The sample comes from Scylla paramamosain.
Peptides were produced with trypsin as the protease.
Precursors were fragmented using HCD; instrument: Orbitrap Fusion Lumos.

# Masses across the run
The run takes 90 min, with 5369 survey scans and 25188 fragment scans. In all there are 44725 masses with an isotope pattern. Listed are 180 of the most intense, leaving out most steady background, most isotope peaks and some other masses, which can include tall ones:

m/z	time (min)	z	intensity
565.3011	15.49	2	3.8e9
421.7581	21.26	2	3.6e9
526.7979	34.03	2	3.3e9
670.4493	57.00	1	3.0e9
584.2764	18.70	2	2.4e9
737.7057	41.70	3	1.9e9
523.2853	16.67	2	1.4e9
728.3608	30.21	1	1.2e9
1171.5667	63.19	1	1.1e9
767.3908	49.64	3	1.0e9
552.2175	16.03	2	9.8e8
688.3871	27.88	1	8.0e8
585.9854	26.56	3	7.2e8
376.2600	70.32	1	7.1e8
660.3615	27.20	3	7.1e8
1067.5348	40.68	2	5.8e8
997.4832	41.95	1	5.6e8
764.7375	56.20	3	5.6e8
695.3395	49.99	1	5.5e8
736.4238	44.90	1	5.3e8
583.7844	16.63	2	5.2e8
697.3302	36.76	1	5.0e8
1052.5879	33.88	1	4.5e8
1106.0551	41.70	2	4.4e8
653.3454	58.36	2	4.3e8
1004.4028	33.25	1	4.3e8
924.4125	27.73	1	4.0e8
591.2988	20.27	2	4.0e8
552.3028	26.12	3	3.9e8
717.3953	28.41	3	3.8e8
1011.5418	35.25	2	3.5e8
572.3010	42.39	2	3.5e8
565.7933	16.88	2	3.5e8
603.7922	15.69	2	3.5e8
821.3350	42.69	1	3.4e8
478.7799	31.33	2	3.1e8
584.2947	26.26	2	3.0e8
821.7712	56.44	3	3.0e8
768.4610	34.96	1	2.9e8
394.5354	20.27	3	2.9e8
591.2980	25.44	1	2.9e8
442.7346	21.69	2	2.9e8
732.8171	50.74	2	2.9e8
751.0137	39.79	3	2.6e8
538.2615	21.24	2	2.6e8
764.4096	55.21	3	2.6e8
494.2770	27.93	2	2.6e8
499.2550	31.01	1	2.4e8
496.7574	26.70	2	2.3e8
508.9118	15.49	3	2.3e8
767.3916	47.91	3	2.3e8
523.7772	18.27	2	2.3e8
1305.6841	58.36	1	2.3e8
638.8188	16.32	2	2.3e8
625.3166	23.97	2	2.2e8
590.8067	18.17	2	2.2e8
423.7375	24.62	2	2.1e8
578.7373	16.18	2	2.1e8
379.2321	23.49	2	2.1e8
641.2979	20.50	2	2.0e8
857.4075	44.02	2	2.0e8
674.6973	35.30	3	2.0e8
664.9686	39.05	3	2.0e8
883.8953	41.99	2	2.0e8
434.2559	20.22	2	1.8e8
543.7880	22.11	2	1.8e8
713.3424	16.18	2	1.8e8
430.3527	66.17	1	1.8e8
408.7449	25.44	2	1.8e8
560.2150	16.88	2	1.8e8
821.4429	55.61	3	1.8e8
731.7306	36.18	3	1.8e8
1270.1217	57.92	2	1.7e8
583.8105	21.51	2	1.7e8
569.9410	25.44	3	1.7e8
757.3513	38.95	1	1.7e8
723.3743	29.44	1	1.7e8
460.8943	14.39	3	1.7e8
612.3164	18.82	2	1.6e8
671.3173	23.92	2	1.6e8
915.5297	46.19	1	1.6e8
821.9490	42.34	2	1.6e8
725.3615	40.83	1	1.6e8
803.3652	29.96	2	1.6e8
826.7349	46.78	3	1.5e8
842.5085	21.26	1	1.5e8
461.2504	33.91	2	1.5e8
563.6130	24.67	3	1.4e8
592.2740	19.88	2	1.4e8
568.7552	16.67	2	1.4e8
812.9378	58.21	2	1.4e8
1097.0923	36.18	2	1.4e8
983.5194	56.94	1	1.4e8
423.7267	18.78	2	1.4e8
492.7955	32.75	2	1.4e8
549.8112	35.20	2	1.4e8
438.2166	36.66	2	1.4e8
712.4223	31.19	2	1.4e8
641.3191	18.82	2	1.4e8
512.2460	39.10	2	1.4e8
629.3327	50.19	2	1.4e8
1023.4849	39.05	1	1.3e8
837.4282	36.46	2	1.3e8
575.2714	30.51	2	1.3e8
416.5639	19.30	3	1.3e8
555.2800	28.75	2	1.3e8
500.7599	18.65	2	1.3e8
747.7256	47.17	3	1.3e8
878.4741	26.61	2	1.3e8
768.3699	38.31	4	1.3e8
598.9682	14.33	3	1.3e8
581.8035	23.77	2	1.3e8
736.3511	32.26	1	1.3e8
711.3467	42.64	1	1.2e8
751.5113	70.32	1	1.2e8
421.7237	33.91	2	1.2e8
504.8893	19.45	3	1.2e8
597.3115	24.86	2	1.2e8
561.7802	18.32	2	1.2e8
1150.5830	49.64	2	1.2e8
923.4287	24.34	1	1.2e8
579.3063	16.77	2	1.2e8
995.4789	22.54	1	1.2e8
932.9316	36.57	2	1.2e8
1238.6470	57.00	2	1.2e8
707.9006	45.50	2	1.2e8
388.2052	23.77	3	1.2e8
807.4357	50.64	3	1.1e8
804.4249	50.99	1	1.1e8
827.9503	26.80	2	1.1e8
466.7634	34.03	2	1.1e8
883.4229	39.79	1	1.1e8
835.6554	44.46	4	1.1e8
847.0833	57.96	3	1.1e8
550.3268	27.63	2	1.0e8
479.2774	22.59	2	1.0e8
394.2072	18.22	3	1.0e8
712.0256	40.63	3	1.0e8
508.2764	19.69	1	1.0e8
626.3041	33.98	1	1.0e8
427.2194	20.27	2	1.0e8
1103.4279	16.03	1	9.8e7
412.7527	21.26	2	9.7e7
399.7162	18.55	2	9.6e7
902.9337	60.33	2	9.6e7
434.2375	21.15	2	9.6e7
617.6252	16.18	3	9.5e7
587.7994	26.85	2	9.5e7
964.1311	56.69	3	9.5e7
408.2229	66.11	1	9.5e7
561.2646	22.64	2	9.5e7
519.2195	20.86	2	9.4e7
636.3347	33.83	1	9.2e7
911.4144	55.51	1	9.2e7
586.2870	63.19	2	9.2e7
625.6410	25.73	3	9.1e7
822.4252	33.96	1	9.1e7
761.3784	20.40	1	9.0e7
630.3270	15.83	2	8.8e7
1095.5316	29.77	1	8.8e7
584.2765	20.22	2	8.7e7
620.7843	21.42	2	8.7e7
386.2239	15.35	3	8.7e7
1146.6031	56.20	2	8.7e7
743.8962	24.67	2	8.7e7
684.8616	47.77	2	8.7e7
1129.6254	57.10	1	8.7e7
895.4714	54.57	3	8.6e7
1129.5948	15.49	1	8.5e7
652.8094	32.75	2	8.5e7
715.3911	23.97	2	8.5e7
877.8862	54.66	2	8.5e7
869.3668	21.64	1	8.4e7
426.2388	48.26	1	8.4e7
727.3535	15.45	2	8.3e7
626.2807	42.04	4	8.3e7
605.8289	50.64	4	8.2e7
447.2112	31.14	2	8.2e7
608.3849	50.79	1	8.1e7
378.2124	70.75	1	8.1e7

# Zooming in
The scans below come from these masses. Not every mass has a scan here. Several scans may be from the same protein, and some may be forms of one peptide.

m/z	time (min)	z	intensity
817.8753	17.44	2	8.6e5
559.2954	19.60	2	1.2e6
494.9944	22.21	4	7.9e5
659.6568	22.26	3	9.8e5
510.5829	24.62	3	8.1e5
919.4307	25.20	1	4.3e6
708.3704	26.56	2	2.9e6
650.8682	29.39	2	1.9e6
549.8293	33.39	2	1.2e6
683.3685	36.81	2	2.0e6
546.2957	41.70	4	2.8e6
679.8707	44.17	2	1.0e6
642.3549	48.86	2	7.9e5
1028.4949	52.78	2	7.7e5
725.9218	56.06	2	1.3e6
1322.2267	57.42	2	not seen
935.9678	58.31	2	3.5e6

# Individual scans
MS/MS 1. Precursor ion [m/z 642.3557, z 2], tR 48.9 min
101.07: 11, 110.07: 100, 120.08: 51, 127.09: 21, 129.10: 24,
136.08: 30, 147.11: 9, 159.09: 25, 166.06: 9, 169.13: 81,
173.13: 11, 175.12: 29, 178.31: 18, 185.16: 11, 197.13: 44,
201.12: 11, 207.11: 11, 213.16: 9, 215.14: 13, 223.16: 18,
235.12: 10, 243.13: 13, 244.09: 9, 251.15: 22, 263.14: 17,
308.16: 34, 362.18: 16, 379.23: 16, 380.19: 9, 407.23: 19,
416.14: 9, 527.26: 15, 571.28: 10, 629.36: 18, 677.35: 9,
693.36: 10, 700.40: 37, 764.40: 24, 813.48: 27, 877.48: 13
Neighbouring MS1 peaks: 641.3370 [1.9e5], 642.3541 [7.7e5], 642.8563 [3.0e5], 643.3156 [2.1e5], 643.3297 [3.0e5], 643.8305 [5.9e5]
Proposed peptide: [Gln->pyro-Glu]-QVPVIAANTM[Oxidation]LK 90%
Protein: Proteasome subunit beta (O3P69_013963, A0AAW0STV1)
What each peak is:
  101.07 immonium Q
  129.10 y1-H2O
  147.11 y1
  308.16 b3
  379.23 a4
  407.23 b4
  629.36 y6-CH4SO
  693.36 y6
  700.40 y7-CH4SO
  764.40 y7
  813.48 y8-CH4SO
  877.48 b9

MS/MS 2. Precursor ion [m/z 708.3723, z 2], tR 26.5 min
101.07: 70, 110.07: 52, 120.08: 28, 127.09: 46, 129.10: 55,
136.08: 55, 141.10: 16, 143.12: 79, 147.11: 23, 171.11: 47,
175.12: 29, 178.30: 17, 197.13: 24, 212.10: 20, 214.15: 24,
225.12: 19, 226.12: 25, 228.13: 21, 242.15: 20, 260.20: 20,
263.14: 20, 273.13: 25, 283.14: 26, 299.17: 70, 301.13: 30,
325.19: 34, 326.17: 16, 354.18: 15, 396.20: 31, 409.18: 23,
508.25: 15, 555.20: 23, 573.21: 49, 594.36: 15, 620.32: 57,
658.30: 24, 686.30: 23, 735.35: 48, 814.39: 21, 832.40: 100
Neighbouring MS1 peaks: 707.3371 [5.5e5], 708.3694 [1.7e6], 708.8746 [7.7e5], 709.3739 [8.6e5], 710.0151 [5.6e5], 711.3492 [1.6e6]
Proposed peptide: AVQLTAPN[Deamidated]GSSEIK 99%
Protein: Chitin-binding type-4 domain-containing protein (O3P69_002488, A0AAW0UNA1)
What each peak is:
  101.07 immonium Q
  129.10 y1-H2O
  143.12 a2
  147.11 y1
  171.11 b2
  260.20 y2
  299.17 b3
  573.21 internal PN[Deamidated]GSSE
  620.32 y6
  735.35 y7
  814.39 y8-H2O
  832.40 y8

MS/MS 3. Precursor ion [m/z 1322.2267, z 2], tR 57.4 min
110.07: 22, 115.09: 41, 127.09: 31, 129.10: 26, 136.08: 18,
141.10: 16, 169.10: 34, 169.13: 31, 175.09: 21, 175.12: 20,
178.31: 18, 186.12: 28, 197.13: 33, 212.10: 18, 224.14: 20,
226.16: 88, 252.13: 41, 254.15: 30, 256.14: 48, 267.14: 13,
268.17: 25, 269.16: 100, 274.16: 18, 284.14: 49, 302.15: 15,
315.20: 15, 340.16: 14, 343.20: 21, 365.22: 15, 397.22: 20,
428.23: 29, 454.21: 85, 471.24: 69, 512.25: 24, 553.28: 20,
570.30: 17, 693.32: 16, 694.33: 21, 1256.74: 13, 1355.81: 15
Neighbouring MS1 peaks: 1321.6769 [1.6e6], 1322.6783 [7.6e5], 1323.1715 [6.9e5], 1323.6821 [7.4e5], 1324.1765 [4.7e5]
Proposed peptide: none found

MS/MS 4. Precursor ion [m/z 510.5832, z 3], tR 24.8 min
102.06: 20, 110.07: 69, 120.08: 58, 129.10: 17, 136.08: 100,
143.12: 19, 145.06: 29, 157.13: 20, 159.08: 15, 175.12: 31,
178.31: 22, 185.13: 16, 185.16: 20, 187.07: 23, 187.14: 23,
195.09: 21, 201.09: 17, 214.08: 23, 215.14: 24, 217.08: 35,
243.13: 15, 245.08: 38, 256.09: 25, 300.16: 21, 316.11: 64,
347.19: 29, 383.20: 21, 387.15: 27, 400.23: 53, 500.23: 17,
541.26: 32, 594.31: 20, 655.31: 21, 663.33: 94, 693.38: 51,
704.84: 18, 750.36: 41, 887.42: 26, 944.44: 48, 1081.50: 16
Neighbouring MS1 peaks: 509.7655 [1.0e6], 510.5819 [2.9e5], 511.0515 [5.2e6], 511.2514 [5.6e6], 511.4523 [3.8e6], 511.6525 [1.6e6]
Proposed peptide: SSGFTLEDPGVHAGR 45%
Protein: Heat shock protein 83 (HSP90, H8Y0Y8), if the peptide is right
What each peak is:
  102.06 immonium E
  110.07 immonium H
  120.08 immonium F
  175.12 y1
  214.08 b3-H2O
  347.19 y7^2+
  693.38 y7

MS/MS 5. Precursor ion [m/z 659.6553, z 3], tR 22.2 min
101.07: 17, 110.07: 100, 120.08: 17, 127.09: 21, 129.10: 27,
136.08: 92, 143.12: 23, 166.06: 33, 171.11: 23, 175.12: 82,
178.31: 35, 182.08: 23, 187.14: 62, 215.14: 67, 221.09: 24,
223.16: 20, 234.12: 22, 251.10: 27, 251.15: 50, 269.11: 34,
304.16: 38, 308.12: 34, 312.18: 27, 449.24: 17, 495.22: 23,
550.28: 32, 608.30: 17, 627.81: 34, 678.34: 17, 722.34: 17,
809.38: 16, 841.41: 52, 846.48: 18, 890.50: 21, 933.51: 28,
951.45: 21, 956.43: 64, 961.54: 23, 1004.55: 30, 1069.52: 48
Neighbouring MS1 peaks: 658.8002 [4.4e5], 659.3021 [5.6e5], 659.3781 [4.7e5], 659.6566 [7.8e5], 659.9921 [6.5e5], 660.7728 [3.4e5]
Proposed peptide: IHEDLNSVIDYQTHHR 99%
Protein: GOLD domain-containing protein (O3P69_006321, A0AAW0U3B7)
What each peak is:
  101.07 immonium Q
  110.07 immonium H
  136.08 immonium Y
  175.12 y1
  223.16 a2
  251.15 b2
  312.18 y2
  449.24 y3
  495.22 b4
  550.28 y4
  608.30 b5
  678.34 y5
  722.34 b6
  809.38 b7
  841.41 y6
  956.43 y7
  1069.52 y8

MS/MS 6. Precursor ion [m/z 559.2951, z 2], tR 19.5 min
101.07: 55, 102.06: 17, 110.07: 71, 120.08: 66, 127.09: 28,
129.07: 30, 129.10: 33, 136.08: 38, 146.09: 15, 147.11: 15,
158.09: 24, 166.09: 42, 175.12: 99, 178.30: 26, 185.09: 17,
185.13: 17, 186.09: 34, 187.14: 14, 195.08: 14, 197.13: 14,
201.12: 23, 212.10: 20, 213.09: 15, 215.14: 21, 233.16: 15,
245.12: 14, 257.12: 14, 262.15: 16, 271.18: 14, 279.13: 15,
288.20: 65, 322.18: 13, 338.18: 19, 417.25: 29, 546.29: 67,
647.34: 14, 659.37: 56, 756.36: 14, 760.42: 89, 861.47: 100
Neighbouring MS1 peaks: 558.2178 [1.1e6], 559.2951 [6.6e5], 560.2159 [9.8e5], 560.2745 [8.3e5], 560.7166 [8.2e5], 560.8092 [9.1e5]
Proposed peptide: AGQTTIEELR 99%
Protein: GCS light chain (O3P69_001503, A0AAW0UXV0)
What each peak is:
  101.07 a2
  102.06 immonium E
  129.07 b2
  158.09 y1-NH3
  175.12 y1
  186.09 internal GQ
  187.14 internal TI-CO
  197.13 internal TI-H2O
  215.14 internal TI
  257.12 b3
  271.18 y2-NH3
  288.20 y2
  417.25 y3
  546.29 y4
  659.37 y5
  760.42 y6
  861.47 y7

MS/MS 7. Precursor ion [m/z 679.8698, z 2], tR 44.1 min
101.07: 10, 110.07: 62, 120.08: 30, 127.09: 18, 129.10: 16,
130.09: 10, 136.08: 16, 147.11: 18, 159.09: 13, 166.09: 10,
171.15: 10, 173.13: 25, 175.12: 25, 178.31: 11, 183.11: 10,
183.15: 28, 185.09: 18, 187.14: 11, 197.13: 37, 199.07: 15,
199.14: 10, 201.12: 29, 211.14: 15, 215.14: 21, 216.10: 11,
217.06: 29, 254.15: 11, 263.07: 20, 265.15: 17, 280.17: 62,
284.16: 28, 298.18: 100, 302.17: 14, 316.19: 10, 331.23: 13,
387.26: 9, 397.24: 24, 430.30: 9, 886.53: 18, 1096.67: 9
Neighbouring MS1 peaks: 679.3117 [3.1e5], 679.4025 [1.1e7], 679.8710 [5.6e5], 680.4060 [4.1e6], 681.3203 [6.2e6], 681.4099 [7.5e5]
Proposed peptide: M[Oxidation]DPLTNLQVAIK 90%
Protein: AP complex subunit beta (O3P69_017335, A0AAW0TVL5)
What each peak is:
  101.07 immonium Q
  129.10 y1-H2O
  130.09 y1-NH3
  147.11 y1
  199.07 b2-CH4SO
  263.07 b2
  331.23 y3
  430.30 y4
  886.53 y8
  1096.67 y10

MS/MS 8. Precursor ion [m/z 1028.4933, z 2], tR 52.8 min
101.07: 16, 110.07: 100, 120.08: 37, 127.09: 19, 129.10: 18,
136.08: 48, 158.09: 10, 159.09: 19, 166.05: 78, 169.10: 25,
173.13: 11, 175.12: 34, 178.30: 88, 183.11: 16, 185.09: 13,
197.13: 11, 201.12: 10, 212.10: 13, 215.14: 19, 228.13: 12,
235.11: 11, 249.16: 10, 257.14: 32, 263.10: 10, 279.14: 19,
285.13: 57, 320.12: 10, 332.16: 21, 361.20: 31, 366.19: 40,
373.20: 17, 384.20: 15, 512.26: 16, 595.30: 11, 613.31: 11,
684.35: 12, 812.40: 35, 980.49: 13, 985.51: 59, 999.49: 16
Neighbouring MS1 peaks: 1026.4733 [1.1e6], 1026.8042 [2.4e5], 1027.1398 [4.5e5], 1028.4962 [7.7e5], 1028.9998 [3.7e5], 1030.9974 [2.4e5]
Proposed peptide: HFVQTAQPAYITTDFGLM[Oxidation] 99%
Protein: P97 cofactor p47 (O3P69_011460, A0AAW0T7K4)
What each peak is:
  101.07 immonium Q
  110.07 immonium H
  120.08 immonium F
  136.08 immonium Y
  166.05 y1
  169.10 internal PA
  215.14 y2-CH4SO
  228.13 internal VQ
  235.11 internal AY
  257.14 a2
  263.10 internal DF
  279.14 y2
  285.13 b2
  320.12 internal DFG
  332.16 internal PAY
  366.19 b3-H2O
  384.20 b3
  512.26 b4
  595.30 b5-H2O
  613.31 b5
  684.35 b6
  812.40 b7
  980.49 b9

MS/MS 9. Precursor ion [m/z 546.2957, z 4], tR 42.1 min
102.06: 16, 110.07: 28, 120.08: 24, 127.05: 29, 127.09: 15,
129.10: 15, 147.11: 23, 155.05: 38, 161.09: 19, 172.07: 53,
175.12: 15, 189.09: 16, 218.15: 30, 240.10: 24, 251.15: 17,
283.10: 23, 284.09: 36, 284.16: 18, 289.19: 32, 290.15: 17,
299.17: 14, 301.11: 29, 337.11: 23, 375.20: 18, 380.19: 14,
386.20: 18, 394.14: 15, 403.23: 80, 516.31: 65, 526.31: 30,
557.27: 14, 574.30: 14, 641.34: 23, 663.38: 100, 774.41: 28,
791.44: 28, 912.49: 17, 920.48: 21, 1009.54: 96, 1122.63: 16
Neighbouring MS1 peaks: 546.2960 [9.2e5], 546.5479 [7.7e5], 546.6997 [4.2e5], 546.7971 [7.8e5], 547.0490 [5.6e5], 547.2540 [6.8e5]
Proposed peptide: TSLAGGPPLEHLPSALDLHTR 90%
Protein: Chitin-binding type-4 domain-containing protein (O3P69_002488, A0AAW0UNA1)
What each peak is:
  102.06 immonium E
  110.07 immonium H
  161.09 a2
  175.12 y1
  189.09 b2
  284.16 b3-H2O
  299.17 internal LAGG
  380.19 internal LEH
  526.31 y4
  574.30 internal PPLEH
  641.34 y5
  912.49 y8
  1009.54 y9
  1122.63 y10

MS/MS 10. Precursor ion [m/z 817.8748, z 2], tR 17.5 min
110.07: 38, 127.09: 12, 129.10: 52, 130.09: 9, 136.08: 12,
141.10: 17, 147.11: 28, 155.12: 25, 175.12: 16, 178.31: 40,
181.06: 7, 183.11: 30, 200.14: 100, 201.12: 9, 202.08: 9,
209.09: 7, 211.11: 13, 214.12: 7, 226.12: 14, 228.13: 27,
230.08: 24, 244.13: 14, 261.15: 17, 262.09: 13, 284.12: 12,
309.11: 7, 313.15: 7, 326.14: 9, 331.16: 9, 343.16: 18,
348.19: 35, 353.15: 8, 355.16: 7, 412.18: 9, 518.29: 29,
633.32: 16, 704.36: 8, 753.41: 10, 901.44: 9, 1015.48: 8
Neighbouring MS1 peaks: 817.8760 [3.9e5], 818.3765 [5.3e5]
Proposed peptide: NIDNVNM[Oxidation]NADGISNK 99%
Protein: AP complex subunit beta (O3P69_017335, A0AAW0TVL5)
What each peak is:
  129.10 y1-H2O
  130.09 y1-NH3
  147.11 y1
  183.11 internal IS-H2O
  200.14 a2
  201.12 internal IS
  202.08 internal SN
  211.11 b2-NH3
  214.12 internal NV
  228.13 b2
  230.08 internal DN
  244.13 y2-NH3
  261.15 y2
  262.09 internal NM[Oxidation]
  326.14 b3-NH3
  331.16 y3-NH3
  343.16 b3
  348.19 y3
  518.29 y5
  633.32 y6
  704.36 y7
  901.44 y9-CH4SO
  1015.48 y10-CH4SO

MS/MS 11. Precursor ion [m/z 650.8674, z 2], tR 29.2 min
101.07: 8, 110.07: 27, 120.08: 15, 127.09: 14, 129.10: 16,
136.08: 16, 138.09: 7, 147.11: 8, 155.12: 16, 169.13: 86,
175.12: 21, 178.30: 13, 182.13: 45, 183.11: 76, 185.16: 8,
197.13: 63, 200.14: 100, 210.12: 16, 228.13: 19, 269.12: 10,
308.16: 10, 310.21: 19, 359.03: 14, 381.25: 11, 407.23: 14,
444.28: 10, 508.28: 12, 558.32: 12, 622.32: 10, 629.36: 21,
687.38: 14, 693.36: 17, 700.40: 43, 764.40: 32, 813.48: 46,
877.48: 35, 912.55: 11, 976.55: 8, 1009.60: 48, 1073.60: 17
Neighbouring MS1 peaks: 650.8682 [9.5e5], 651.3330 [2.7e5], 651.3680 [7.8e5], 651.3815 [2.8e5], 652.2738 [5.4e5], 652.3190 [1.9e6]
Against scan 1, this peptide measures about 17.02 Da heavier. The peaks in common include that scan's y1, y6 and y7.
Proposed peptide: QVPVIAANTM[Oxidation]LK 99%
Protein: Proteasome subunit beta (O3P69_013963, A0AAW0STV1)
What each peak is:
  101.07 a1
  129.10 y1-H2O
  147.11 y1
  200.14 a2
  210.12 b2-H2O
  228.13 b2
  308.16 b3-NH3
  310.21 internal PVI
  381.25 internal PVIA
  407.23 y3
  444.28 y4-CH4SO
  508.28 y4
  558.32 y5-CH4SO
  622.32 y5
  629.36 y6-CH4SO
  693.36 y6
  700.40 y7-CH4SO
  764.40 y7
  813.48 y8-CH4SO
  877.48 y8
  912.55 y9-CH4SO
  976.55 y9
  1009.60 y10-CH4SO
  1073.60 y10

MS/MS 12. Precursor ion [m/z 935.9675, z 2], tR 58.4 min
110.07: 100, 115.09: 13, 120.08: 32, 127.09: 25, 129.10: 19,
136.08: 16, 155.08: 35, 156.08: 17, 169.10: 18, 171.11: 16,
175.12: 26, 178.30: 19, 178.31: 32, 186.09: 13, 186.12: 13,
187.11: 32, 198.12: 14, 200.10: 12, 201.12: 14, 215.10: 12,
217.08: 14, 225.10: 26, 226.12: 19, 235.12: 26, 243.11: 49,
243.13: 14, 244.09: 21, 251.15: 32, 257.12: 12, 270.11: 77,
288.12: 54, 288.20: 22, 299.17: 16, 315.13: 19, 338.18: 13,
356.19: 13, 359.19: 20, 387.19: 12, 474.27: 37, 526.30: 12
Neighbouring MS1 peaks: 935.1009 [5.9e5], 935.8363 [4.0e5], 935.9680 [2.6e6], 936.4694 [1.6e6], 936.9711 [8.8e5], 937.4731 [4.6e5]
Proposed peptide: ATDVAQGINEAFQGILHS 85%
Protein: AP complex subunit beta (O3P69_017335, A0AAW0TVL5)
What each peak is:
  110.07 immonium H
  120.08 immonium F
  155.08 b2-H2O
  171.11 internal VA
  186.09 internal QG
  187.11 internal DV-CO
  200.10 internal AQ
  215.10 internal DV
  217.08 internal TD
  225.10 y2-H2O
  243.11 y2
  244.09 internal NE
  251.15 internal LH
  257.12 internal AQG
  270.11 b3-H2O
  288.12 b3
  299.17 internal VAQ
  315.13 internal NEA
  338.18 y3-H2O
  356.19 y3
  359.19 a4
  387.19 b4
  526.30 y5

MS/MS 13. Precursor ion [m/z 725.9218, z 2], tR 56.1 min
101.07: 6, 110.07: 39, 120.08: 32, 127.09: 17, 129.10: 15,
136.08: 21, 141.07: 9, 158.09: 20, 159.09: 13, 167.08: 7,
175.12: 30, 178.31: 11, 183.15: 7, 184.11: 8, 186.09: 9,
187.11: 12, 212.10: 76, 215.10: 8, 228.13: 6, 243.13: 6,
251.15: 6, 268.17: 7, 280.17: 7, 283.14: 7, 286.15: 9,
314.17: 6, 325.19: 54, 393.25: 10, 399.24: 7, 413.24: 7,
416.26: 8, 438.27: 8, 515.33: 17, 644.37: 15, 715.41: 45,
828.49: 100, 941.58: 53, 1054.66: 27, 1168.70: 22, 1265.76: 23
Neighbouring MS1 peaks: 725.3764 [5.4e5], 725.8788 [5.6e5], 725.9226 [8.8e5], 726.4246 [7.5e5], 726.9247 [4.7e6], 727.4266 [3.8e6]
Proposed peptide: NAPNLILAEVLQR 99%
Protein: Methyltransferase domain-containing protein (O3P69_019780, A0AAW0SX86)
What each peak is:
  101.07 immonium Q
  158.09 a2
  175.12 y1
  184.11 internal PN-CO
  186.09 b2
  212.10 internal PN
  228.13 internal NL
  283.14 b3
  286.15 y2-NH3
  314.17 internal LAE
  325.19 internal PNL
  399.24 y3-NH3
  413.24 internal LAEV
  416.26 y3
  438.27 internal PNLI
  515.33 y4
  644.37 y5
  715.41 y6
  828.49 y7
  941.58 y8
  1054.66 y9
  1168.70 y10
  1265.76 y11

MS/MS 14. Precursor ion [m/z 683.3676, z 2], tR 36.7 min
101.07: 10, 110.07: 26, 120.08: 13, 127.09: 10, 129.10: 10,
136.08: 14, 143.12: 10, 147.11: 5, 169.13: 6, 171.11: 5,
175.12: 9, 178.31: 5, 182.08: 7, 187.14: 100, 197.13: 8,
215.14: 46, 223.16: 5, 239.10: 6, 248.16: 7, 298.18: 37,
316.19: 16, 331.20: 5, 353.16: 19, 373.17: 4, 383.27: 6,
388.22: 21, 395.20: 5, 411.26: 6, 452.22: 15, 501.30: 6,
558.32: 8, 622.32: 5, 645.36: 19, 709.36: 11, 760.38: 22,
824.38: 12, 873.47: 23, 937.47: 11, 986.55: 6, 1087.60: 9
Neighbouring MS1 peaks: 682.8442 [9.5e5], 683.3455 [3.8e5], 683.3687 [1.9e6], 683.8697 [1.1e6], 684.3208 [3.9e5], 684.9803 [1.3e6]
Proposed peptide: TLTIIDSGIGM[Oxidation]TK 99%
Protein: Heat shock protein 83 (HSP90, H8Y0Y8)
What each peak is:
  129.10 y1-H2O
  143.12 internal GI-CO
  147.11 y1
  171.11 internal GI
  187.14 a2
  197.13 b2-H2O
  215.14 b2
  248.16 y2
  298.18 b3-H2O
  316.19 b3
  331.20 y3-CH4SO
  373.17 internal IDSG
  388.22 y4-CH4SO
  395.20 y3
  411.26 b4-H2O
  452.22 y4
  501.30 y5-CH4SO
  558.32 y6-CH4SO
  622.32 y6
  645.36 y7-CH4SO
  709.36 y7
  760.38 y8-CH4SO
  824.38 y8
  873.47 y9-CH4SO
  937.47 y9
  986.55 y10-CH4SO
  1087.60 y11-CH4SO

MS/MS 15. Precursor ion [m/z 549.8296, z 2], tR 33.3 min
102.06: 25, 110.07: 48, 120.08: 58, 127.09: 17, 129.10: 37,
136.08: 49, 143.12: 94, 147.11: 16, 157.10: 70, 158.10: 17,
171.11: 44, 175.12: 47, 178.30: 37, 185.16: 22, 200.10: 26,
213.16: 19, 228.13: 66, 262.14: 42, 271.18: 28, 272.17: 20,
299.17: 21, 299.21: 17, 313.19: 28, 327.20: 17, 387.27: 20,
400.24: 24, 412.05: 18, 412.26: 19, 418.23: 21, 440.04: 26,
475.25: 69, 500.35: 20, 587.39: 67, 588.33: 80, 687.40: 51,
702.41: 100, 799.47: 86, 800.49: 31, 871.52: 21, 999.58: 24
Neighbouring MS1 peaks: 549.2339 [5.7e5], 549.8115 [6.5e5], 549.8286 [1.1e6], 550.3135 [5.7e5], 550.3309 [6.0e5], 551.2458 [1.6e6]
Proposed peptide: VGAALVLGGVDK 99%
Protein: Proteasome subunit beta (O3P69_013963, A0AAW0STV1)
What each peak is:
  129.10 a2
  147.11 y1
  157.10 b2
  200.10 internal GAA
  228.13 b3
  262.14 y2
  271.18 a4
  299.17 b4
  313.19 internal GAAL
  327.20 internal VLGG
  412.26 b5
  418.23 y4
  475.25 y5
  588.33 y6
  687.40 y7
  800.49 y8
  871.52 y9
  999.58 y11

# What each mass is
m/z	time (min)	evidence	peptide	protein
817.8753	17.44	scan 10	NIDNVNM[Oxidation]NADGISNK	AP complex subunit beta (A0AAW0TVL5)
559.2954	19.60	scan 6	AGQTTIEELR	GCS light chain (A0AAW0UXV0)
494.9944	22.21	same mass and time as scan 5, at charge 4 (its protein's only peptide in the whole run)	IHEDLNSVIDYQTHHR	GOLD domain-containing protein (A0AAW0U3B7) (rests on one peptide)
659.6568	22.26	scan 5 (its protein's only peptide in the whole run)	IHEDLNSVIDYQTHHR	GOLD domain-containing protein (A0AAW0U3B7) (rests on one peptide)
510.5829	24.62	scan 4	SSGFTLEDPGVHAGR (only a guess)	HSP90, if the peptide is right
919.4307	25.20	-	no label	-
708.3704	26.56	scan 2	AVQLTAPN[Deamidated]GSSEIK	Chitin-binding type-4 domain-containing protein (A0AAW0UNA1)
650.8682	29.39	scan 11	QVPVIAANTM[Oxidation]LK	Proteasome subunit beta (A0AAW0STV1)
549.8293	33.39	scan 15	VGAALVLGGVDK	Proteasome subunit beta (A0AAW0STV1)
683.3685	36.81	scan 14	TLTIIDSGIGM[Oxidation]TK	HSP90
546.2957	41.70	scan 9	TSLAGGPPLEHLPSALDLHTR	Chitin-binding type-4 domain-containing protein (A0AAW0UNA1)
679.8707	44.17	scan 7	M[Oxidation]DPLTNLQVAIK	AP complex subunit beta (A0AAW0TVL5)
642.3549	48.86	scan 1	[Gln->pyro-Glu]-QVPVIAANTM[Oxidation]LK	Proteasome subunit beta (A0AAW0STV1)
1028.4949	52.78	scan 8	HFVQTAQPAYITTDFGLM[Oxidation]	P97 cofactor p47 (A0AAW0T7K4)
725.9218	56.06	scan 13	NAPNLILAEVLQR	Methyltransferase domain-containing protein (A0AAW0SX86)
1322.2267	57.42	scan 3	no label	-
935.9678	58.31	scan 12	ATDVAQGINEAFQGILHS	AP complex subunit beta (A0AAW0TVL5)

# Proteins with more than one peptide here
- Scans 1, 11 and 15: 2 peptides of Proteasome subunit beta (O3P69_013963, A0AAW0STV1). These scans cover residues 110-121 and 131-142 of its 274 residues.
- Scans 2 and 9: 2 peptides of Chitin-binding type-4 domain-containing protein (O3P69_002488, A0AAW0UNA1). These scans cover residues 142-155 and 202-222 of its 239 residues.
- Scans 7, 10 and 12: 3 peptides of AP complex subunit beta (O3P69_017335, A0AAW0TVL5). These scans cover residues 799-810, 855-869 and 922-939 of its 939 residues.